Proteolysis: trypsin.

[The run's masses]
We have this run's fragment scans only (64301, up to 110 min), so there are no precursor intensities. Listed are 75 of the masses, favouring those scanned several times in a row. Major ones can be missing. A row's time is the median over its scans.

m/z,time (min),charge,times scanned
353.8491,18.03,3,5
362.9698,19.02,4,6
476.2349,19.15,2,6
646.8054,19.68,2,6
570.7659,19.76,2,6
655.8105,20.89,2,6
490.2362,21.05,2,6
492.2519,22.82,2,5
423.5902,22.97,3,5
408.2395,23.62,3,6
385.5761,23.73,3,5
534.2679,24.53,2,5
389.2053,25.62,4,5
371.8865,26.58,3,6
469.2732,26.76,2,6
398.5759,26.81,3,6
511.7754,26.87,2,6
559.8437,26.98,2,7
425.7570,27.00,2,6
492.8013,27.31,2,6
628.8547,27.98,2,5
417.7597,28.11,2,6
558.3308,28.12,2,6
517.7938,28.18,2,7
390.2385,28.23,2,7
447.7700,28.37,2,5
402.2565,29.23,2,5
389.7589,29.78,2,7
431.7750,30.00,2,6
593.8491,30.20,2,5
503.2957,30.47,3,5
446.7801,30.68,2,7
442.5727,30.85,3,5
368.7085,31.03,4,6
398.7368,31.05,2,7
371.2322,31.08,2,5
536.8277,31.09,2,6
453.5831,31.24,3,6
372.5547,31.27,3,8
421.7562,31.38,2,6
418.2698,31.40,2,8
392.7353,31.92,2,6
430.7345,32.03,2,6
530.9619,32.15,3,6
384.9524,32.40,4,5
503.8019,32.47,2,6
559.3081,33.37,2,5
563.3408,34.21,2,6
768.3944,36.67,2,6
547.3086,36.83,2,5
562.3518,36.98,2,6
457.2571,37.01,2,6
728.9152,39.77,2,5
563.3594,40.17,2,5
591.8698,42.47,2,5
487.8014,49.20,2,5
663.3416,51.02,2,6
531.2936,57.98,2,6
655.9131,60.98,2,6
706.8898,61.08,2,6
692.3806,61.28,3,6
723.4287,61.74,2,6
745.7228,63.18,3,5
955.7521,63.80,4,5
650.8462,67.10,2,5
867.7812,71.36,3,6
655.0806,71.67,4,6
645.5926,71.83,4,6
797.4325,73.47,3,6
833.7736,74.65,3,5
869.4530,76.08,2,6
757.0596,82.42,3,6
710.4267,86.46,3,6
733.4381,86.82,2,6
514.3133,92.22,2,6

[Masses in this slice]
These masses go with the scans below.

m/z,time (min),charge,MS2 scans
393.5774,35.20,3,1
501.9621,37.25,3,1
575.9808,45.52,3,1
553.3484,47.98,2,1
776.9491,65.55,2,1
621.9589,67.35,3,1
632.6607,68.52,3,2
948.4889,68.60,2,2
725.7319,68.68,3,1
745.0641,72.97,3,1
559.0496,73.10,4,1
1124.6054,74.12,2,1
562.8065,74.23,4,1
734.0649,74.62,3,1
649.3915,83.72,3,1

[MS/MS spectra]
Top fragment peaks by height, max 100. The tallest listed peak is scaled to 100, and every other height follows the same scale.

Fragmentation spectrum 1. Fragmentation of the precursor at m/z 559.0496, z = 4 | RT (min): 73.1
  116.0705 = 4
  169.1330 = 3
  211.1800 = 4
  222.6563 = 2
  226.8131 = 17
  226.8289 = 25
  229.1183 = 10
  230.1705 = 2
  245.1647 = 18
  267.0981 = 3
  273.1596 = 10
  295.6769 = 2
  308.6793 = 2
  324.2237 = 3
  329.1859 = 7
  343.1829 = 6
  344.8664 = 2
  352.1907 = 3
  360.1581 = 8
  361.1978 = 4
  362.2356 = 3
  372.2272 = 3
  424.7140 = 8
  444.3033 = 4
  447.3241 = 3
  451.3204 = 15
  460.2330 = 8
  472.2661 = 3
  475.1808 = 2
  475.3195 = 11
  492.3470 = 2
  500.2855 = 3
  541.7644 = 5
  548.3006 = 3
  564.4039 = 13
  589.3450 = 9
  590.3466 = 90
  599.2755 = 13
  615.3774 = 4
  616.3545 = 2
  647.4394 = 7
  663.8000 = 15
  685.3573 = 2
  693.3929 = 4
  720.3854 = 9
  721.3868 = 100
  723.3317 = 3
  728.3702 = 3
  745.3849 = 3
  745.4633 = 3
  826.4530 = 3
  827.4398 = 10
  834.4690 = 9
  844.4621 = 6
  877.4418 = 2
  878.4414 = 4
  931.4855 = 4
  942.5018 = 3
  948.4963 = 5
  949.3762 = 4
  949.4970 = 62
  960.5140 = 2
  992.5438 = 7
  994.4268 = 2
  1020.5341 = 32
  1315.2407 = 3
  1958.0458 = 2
Top candidate: (tmtpro)-QDHYAYDEFPVLK(tmtpro) (prob. 90%)
Interpreted peaks: b3 2+ (343.1829); b4 2+ (424.7140); y1 (451.3204); b5 2+ (460.2330); b6 2+ (541.7644); b2 (548.3006); y2 (564.4039); b7 2+ (599.2755); b8 2+ (663.8000); b3 (685.3573)

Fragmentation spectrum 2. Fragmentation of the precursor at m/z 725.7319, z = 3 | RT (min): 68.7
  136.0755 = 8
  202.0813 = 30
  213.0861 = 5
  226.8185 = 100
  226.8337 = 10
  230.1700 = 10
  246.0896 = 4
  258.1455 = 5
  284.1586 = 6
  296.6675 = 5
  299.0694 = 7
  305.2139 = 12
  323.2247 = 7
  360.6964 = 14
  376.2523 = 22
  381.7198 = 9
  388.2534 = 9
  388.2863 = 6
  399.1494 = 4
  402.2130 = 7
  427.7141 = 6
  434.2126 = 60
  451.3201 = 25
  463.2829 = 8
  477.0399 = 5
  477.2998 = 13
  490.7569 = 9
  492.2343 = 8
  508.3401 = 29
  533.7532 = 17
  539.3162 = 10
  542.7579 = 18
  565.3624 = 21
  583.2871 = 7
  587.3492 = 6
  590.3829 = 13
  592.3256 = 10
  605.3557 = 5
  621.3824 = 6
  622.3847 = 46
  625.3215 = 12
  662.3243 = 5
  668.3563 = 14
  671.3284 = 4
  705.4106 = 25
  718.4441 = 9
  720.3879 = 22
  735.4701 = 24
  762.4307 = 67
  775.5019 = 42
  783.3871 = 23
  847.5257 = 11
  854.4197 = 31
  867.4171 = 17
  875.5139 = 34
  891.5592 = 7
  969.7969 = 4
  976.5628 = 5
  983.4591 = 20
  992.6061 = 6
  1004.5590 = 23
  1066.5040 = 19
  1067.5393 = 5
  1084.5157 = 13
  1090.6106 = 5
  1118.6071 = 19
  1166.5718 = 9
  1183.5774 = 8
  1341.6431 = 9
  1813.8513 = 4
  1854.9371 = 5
Top candidate: (tmtpro)-AYEDAETVTGVINGK(tmtpro) (prob. 99%)
Interpreted peaks: imm. Y (136.0755); int. VTG (258.1455); whole tag (305.2139); b1 (376.2523); y1 (451.3201); y2 (508.3401); b2 (539.3162); y3-NH3 (605.3557); y3 (622.3847); b3 (668.3563); y4-NH3 (718.4441); y4 (735.4701); b4 (783.3871); b5 (854.4197); y6 (891.5592); b6 (983.4591); y7 (992.6061); b7-H2O (1066.5040); b7 (1084.5157); b8 (1183.5774); b10 (1341.6431)

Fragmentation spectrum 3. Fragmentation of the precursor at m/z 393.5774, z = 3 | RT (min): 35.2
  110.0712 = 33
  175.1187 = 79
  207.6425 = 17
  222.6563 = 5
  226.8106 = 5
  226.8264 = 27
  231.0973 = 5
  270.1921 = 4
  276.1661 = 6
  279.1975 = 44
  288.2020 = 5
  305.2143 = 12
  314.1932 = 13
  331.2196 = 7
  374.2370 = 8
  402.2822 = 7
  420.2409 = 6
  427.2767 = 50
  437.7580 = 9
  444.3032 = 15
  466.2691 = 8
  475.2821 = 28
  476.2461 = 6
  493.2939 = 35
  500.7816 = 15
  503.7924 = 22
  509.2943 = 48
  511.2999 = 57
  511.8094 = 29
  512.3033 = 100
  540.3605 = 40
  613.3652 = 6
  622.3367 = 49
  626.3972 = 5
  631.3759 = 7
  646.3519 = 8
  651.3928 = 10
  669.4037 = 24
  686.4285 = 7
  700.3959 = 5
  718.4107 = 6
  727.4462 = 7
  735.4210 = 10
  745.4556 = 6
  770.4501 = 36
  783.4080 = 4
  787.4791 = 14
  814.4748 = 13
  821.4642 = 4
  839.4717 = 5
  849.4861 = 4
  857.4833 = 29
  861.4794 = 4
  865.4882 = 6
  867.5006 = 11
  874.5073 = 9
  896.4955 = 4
Top candidate: (tmtpro)-STEIIRR (prob. 98%)
Interpreted peaks: y1 (175.1187); y3 2+ (222.6563); int. TE (231.0973); int. IR (270.1921); y4 2+ (279.1975); whole tag (305.2143); y2-NH3 (314.1932); y2 (331.2196); y3-NH3 (427.2767); y3 (444.3032); b2-H2O (475.2821); b2 (493.2939); y4-NH3 (540.3605); b3 (622.3367); y5-NH3 (669.4037); y5 (686.4285); b4 (735.4210); y6-NH3 (770.4501); y6 (787.4791)

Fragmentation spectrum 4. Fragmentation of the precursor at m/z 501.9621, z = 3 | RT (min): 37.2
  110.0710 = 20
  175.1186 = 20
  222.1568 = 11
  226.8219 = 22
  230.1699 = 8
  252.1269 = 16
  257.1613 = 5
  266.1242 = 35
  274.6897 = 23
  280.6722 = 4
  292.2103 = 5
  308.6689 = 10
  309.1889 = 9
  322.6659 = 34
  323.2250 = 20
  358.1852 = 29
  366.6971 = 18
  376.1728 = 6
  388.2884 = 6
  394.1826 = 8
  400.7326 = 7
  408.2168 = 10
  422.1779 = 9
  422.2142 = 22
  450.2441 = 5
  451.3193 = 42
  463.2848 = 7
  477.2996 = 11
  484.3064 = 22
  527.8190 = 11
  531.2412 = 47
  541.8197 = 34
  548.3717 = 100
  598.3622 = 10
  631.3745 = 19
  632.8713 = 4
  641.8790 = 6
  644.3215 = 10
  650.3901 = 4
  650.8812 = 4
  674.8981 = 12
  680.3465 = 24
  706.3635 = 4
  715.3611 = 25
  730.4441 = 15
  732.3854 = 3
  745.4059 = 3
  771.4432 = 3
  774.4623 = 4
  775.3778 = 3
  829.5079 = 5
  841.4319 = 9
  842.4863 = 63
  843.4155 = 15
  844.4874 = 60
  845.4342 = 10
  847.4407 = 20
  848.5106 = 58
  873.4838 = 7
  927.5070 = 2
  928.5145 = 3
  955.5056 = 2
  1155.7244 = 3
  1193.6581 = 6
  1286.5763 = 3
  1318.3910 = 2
Top candidate: HQQHLAQLPK(tmtpro) (prob. 99%)
Interpreted peaks: imm. H (110.0710); b2 (266.1242); y2 2+ (274.6897); b5 2+ (322.6659); b6 2+ (358.1852); b3-H2O (376.1728); b3 (394.1826); b7 2+ (422.2142); int. QHLA (450.2441); y1 (451.3193); b4 (531.2412); y2 (548.3717); b5 (644.3215); b6 (715.3611); b7 (843.4155)

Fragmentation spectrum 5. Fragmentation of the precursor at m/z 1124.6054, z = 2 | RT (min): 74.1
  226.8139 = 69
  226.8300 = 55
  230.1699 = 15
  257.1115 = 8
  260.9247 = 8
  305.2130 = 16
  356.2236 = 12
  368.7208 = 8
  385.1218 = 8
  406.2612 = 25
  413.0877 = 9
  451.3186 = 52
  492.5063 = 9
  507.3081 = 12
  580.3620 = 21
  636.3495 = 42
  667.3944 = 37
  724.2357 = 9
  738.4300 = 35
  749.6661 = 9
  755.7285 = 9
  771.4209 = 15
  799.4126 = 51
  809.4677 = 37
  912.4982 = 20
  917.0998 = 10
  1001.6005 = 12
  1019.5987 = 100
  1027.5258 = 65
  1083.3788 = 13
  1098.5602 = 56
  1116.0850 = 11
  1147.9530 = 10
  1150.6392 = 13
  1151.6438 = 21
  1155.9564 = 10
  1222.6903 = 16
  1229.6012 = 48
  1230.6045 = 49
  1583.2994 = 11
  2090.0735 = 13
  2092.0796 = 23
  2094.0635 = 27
Top candidate: (tmtpro)-TTEYIDAMPIAASEK(tmtpro) (prob. 99%)
Interpreted peaks: whole tag (305.2130); b1 (406.2612); y1 (451.3186); b2 (507.3081); y2 (580.3620); b3 (636.3495); y3 (667.3944); y4 (738.4300); a4 (771.4209); b4 (799.4126); y5 (809.4677); b5 (912.4982); y7-H2O (1001.6005); y7 (1019.5987); b6 (1027.5258); b7 (1098.5602); precursor-NH3 2+ (1116.0850); y8 (1150.6392); b8 (1229.6012); b8 13C (1230.6045)

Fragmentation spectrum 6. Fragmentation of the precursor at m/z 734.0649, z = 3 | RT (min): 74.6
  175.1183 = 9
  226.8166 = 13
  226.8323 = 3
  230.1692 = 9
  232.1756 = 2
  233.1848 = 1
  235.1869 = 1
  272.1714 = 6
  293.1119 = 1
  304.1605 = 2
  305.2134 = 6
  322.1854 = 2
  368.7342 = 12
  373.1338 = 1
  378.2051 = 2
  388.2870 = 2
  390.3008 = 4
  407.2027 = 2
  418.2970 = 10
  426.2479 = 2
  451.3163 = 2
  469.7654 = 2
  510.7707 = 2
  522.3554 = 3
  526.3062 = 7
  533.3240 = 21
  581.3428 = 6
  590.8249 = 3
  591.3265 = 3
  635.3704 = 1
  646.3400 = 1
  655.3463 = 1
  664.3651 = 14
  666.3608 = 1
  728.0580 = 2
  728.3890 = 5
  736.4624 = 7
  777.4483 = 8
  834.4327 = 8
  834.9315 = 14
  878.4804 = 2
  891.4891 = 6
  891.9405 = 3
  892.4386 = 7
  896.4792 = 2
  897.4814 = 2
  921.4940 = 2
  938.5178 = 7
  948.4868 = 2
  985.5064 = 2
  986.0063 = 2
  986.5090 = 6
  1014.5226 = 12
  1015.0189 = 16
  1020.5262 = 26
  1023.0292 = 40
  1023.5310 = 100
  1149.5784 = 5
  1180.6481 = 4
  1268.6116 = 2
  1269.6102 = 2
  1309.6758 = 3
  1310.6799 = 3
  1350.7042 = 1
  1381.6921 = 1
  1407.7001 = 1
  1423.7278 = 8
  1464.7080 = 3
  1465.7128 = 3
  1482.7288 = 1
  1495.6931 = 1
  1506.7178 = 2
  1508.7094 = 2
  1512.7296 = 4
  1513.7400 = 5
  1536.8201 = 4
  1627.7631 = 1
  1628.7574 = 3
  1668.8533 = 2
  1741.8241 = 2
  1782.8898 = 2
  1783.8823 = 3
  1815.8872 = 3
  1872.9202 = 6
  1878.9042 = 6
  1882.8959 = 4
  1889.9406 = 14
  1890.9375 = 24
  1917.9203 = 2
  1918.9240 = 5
Top candidate: (tmtpro)-LDMLNEELSDK(tmtpro)ER (prob. 99%)
Interpreted peaks: y1 (175.1183); y2 (304.1605); whole tag (305.2134); y3 2+ (368.7342); int. NEE (373.1338); a1 (390.3008); b1 (418.2970); y4 2+ (426.2479); y5 2+ (469.7654); y6 2+ (526.3062); b2 (533.3240); y7 2+ (590.8249); y7 2+ 13C (591.3265); int. SDK(tmtpro) (635.3704); y8-H2O 2+ (646.3400); y8 2+ (655.3463); b3 (664.3651); precursor-H2O 3+ (728.0580); precursor-NH3 3+ (728.3890); y3 (736.4624); b4 (777.4483); y11 2+ (834.4327); y11 2+ 13C (834.9315); b5 (891.4891); y12 2+ (891.9405); y12 2+ 13C (892.4386); y5-NH3 (921.4940); y5 (938.5178); b6 (1020.5262); b7 (1149.5784); y7 (1180.6481); y8 (1309.6758); y8 13C (1310.6799); y9 (1423.7278); b10 (1464.7080); b10 13C (1465.7128); y10 (1536.8201); y12 (1782.8898); y12 13C (1783.8823)

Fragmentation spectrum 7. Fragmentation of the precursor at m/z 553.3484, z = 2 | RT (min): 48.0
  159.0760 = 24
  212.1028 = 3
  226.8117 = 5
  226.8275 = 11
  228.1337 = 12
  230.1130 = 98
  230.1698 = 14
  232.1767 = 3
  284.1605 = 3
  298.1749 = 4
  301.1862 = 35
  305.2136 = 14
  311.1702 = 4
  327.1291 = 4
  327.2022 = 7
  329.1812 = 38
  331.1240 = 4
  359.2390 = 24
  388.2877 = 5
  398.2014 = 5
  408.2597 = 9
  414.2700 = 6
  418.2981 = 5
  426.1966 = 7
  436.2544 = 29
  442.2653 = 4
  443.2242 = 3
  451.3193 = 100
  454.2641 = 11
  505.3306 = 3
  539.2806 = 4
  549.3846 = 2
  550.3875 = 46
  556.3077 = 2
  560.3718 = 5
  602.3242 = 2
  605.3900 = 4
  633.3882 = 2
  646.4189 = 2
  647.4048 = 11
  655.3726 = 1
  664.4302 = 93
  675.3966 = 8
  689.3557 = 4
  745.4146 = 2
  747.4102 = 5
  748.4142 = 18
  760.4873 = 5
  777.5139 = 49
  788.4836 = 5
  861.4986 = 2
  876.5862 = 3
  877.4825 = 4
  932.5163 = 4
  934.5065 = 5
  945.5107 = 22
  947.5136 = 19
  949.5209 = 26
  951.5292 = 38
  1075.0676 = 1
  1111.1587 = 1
Top candidate: TGAVINVK(tmtpro) (prob. 99%)
Interpreted peaks: b2 (159.0760); b3-H2O (212.1028); int. IN (228.1337); b3 (230.1130); a4 (301.1862); whole tag (305.2136); b4-H2O (311.1702); int. VIN (327.2022); b4 (329.1812); a5 (414.2700); b5 (442.2653); y1 (451.3193); b6-NH3 (539.2806); y2 (550.3875); b6 (556.3077); y3-H2O (646.4189); y3-NH3 (647.4048); b7 (655.3726); y3 (664.4302); y4-NH3 (760.4873); y4 (777.5139); y5 (876.5862)

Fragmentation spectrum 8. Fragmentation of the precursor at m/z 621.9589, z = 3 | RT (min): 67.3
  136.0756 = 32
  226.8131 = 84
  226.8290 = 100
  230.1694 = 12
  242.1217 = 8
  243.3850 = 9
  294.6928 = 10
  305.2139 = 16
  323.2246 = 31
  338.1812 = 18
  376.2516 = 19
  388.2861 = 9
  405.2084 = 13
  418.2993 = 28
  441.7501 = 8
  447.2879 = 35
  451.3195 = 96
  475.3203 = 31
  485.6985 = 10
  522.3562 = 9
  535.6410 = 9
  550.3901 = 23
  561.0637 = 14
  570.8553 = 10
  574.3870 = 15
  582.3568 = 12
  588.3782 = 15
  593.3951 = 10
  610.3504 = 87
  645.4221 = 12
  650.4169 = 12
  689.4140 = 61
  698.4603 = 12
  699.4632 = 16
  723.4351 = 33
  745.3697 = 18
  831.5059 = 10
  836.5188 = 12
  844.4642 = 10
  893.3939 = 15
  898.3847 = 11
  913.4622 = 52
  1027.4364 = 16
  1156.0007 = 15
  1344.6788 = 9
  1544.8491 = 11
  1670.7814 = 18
Top candidate: no reliable match

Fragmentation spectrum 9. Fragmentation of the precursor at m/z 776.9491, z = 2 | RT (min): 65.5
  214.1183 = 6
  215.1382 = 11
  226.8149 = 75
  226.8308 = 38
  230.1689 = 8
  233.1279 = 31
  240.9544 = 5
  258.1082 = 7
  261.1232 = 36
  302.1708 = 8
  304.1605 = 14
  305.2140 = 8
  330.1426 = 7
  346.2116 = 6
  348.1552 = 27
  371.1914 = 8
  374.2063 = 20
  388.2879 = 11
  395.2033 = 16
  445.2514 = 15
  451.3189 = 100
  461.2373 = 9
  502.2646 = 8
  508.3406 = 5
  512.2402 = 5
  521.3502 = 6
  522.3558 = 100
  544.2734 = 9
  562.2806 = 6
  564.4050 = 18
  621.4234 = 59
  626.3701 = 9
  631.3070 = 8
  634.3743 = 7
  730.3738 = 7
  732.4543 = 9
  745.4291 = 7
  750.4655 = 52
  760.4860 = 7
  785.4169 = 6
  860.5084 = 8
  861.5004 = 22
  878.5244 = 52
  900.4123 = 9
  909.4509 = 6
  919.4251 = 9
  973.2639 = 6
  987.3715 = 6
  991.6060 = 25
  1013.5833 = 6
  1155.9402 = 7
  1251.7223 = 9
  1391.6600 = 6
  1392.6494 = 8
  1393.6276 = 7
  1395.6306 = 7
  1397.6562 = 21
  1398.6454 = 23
Top candidate: TLSPYLQEVAK(tmtpro) (prob. 99%)
Interpreted peaks: b2 (215.1382); int. PY-CO (233.1279); int. QE (258.1082); int. PY (261.1232); b3 (302.1708); whole tag (305.2140); int. SPY-H2O (330.1426); int. SPY (348.1552); int. LQE (371.1914); int. PYL (374.2063); y1 (451.3189); int. LSPY (461.2373); int. PYLQ (502.2646); y2 (522.3558); b5-H2O (544.2734); b5 (562.2806); y3 (621.4234); y8 2+ (626.3701); int. PYLQE (631.3070); int. PYLQEV (730.3738); y4-H2O (732.4543); y4 (750.4655); b7-H2O (785.4169); y5-H2O (860.5084); y5-NH3 (861.5004); y5 (878.5244); y6 (991.6060); y8 (1251.7223)

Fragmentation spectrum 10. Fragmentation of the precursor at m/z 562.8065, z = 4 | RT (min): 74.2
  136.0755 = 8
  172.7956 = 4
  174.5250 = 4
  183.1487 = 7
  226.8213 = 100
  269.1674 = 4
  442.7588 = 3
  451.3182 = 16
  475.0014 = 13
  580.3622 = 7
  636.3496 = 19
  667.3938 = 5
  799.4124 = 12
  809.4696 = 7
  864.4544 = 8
Same neutral mass as scan 5, in a different charge state and at about the same time. Shared peaks include that scan's b3, b4, y1, y2, y3 and y5.
Top candidate: (tmtpro)-TTEYIDAMPIAASEK(tmtpro) (prob. 90%)
Interpreted peaks: imm. Y (136.0755); y1 (451.3182); y2 (580.3622); b3 (636.3496); y3 (667.3938); b4 (799.4124); y5 (809.4696)

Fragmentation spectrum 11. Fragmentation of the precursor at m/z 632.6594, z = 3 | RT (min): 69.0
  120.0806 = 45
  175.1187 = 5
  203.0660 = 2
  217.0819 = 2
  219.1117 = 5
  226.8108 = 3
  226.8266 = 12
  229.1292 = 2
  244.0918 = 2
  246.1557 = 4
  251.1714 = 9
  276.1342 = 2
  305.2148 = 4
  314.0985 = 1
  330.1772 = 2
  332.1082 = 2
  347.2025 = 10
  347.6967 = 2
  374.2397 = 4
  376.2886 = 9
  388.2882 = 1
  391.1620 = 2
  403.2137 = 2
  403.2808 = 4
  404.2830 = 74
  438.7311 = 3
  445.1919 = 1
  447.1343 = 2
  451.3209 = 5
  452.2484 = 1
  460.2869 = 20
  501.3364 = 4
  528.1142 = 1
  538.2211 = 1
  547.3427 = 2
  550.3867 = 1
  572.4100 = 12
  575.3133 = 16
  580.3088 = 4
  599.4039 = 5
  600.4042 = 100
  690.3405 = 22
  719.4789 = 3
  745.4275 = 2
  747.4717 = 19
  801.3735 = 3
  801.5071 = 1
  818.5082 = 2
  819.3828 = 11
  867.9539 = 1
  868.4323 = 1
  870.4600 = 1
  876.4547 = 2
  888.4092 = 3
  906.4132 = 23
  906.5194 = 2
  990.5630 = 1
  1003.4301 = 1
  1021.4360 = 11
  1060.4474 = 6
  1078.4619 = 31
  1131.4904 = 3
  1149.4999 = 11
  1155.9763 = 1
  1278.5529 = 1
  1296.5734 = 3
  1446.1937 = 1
Top candidate: (tmtpro)-VPVFAGDSEDDITAR (prob. 99%)
Interpreted peaks: imm. F (120.0806); y1 (175.1187); int. DS (203.0660); int. SE (217.0819); int. FA (219.1117); y2-NH3 (229.1292); int. AGD (244.0918); y2 (246.1557); int. FAG (276.1342); whole tag (305.2148); int. DSE-H2O (314.0985); y3-NH3 (330.1772); int. DSE (332.1082); y3 (347.2025); a1 (376.2886); int. FAGD (391.1620); b1 (404.2830); int. DDIT (445.1919); int. DSED (447.1343); y4 (460.2869); b2 (501.3364); a3 (572.4100); y5 (575.3133); b3 (600.4042); y6 (690.3405); a4 (719.4789); b4 (747.4717); y7-H2O (801.3735); b5 (818.5082); y7 (819.3828); y8-H2O (888.4092); y8 (906.4132); b7 (990.5630); y9-H2O (1003.4301); y9 (1021.4360); y10-H2O (1060.4474); y10 (1078.4619); y11-H2O (1131.4904); y11 (1149.4999); y12-H2O (1278.5529); y12 (1296.5734)

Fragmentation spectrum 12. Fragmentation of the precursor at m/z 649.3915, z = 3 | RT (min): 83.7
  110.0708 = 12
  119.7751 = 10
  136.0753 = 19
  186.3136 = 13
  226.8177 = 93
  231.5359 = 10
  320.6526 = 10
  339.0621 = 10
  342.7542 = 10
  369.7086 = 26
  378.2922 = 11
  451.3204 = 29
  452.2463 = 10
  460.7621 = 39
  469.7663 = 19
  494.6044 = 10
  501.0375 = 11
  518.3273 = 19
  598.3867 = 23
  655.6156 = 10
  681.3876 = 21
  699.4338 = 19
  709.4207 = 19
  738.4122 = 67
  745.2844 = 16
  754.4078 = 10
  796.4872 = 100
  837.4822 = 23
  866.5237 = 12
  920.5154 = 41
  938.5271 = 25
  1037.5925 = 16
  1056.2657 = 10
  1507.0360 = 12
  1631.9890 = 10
Top candidate: (tmtpro)-VNYGVTVLPTFK(tmtpro) (prob. 99%)
Interpreted peaks: imm. Y (136.0753); y1 (451.3204); b2 (518.3273); y2 (598.3867); b3 (681.3876); y3 (699.4338); b4 (738.4122); y4 (796.4872); b5 (837.4822); b6-H2O (920.5154); b6 (938.5271); b7 (1037.5925)

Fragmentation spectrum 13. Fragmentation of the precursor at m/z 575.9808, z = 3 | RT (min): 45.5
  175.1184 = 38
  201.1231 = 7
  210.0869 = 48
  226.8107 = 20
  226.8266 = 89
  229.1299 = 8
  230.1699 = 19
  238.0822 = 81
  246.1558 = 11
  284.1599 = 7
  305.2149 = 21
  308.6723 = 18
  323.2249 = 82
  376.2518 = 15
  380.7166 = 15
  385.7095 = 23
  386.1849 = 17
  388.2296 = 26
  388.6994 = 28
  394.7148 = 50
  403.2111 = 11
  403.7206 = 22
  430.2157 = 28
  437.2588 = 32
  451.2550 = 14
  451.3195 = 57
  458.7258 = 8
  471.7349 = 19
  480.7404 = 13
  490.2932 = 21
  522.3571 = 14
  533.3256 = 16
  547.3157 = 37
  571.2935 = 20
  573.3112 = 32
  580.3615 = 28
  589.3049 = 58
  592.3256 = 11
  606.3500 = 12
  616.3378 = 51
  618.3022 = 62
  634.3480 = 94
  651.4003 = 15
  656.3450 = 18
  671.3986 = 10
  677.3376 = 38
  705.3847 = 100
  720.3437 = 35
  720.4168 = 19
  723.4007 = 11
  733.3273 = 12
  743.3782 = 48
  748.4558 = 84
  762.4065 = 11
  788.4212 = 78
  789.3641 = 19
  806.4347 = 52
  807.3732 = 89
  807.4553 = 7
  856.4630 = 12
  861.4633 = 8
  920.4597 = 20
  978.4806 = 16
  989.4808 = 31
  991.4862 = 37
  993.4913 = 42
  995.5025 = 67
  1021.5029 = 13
Top candidate: no confident match
A peptide near this m/z would explain some peaks: (tmtpro)-AGGGSATLSM(ox)GQAAAR (3+), giving y1 (175.1184); y2 (246.1558); y4 (388.2296); b3 (490.2932); b4 (547.3157); y6 (573.3112); b5 (634.3480); b6 (705.3847); y7 (720.3437); b7 (806.4347); y8 (807.3732); y9 (920.4597); y10 (1021.5029)

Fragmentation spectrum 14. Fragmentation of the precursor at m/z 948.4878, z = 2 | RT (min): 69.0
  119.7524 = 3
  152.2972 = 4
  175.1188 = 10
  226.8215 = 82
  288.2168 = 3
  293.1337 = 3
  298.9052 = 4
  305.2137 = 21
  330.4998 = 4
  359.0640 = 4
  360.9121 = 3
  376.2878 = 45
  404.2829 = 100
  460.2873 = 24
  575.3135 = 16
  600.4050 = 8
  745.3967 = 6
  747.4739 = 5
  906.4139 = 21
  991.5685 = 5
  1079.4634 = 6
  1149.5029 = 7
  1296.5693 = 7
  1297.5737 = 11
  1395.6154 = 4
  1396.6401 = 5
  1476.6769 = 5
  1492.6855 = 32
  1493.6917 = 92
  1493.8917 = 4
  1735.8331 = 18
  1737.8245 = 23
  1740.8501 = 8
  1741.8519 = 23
Same neutral mass as scan 11, at another charge and at about the same time. Shared peaks include scan 11's b3, b4, y1, y4, y5, y8, y11 and y12.
Top candidate: (tmtpro)-VPVFAGDSEDDITAR (prob. 99%)
Interpreted peaks: y1 (175.1188); whole tag (305.2137); a1 (376.2878); b1 (404.2829); y4 (460.2873); y5 (575.3135); b3 (600.4050); b4 (747.4739); y8 (906.4139); y11 (1149.5029); y12 (1296.5693); y12 13C (1297.5737); y14 (1492.6855)

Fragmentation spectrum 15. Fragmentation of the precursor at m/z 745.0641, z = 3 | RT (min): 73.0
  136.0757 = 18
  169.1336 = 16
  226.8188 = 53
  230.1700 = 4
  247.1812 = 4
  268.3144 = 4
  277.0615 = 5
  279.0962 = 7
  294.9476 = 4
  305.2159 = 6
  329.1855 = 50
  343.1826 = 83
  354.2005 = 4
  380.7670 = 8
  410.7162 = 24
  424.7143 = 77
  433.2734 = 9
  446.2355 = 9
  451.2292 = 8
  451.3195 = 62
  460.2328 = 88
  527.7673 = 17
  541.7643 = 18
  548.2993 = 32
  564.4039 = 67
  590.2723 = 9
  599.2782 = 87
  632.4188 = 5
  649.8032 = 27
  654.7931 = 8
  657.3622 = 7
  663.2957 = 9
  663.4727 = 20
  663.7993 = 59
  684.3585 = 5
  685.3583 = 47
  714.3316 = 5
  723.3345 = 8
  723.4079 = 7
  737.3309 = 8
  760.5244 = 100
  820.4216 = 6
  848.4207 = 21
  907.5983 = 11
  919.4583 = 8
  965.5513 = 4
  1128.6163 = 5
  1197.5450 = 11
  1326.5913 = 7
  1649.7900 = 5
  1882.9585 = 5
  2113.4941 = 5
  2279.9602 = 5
Same neutral mass as scan 1, in a different charge state and at about the same time. The peaks in common include that scan's b3 2+, b4 2+, b5 2+, b6 2+, b7 2+, b8 2+, y1 and y2.
Top candidate: (tmtpro)-QDHYAYDEFPVLK(tmtpro) (prob. 99%)
Interpreted peaks: imm. Y (136.0757); int. YD (279.0962); whole tag (305.2159); b3 2+ (343.1826); y4 2+ (380.7670); b4 2+ (424.7143); b1 (433.2734); b5-H2O 2+ (451.2292); y1 (451.3195); b5 2+ (460.2328); b6 2+ (541.7643); b2 (548.2993); y2 (564.4039); b7-H2O 2+ (590.2723); b7 2+ (599.2782); b8-H2O 2+ (654.7931); a3 (657.3622); y3 (663.4727); b8 2+ (663.7993); b3 (685.3583); b9 2+ (737.3309); y4 (760.5244); a4 (820.4216); b4 (848.4207); y5 (907.5983); b5 (919.4583); b7 (1197.5450); b8 (1326.5913)

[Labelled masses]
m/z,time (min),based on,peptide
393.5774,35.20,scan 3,(tmtpro)-STEIIRR
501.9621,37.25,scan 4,HQQHLAQLPK(tmtpro)
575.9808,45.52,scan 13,unlabelled
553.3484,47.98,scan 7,TGAVINVK(tmtpro)
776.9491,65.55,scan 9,TLSPYLQEVAK(tmtpro)
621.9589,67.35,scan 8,unlabelled
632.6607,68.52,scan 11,(tmtpro)-VPVFAGDSEDDITAR
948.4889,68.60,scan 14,(tmtpro)-VPVFAGDSEDDITAR
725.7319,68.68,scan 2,(tmtpro)-AYEDAETVTGVINGK(tmtpro)
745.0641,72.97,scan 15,(tmtpro)-QDHYAYDEFPVLK(tmtpro)
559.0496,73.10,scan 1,(tmtpro)-QDHYAYDEFPVLK(tmtpro)
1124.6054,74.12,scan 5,(tmtpro)-TTEYIDAMPIAASEK(tmtpro)
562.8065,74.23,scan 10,(tmtpro)-TTEYIDAMPIAASEK(tmtpro)
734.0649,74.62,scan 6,(tmtpro)-LDMLNEELSDK(tmtpro)ER
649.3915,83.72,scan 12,(tmtpro)-VNYGVTVLPTFK(tmtpro)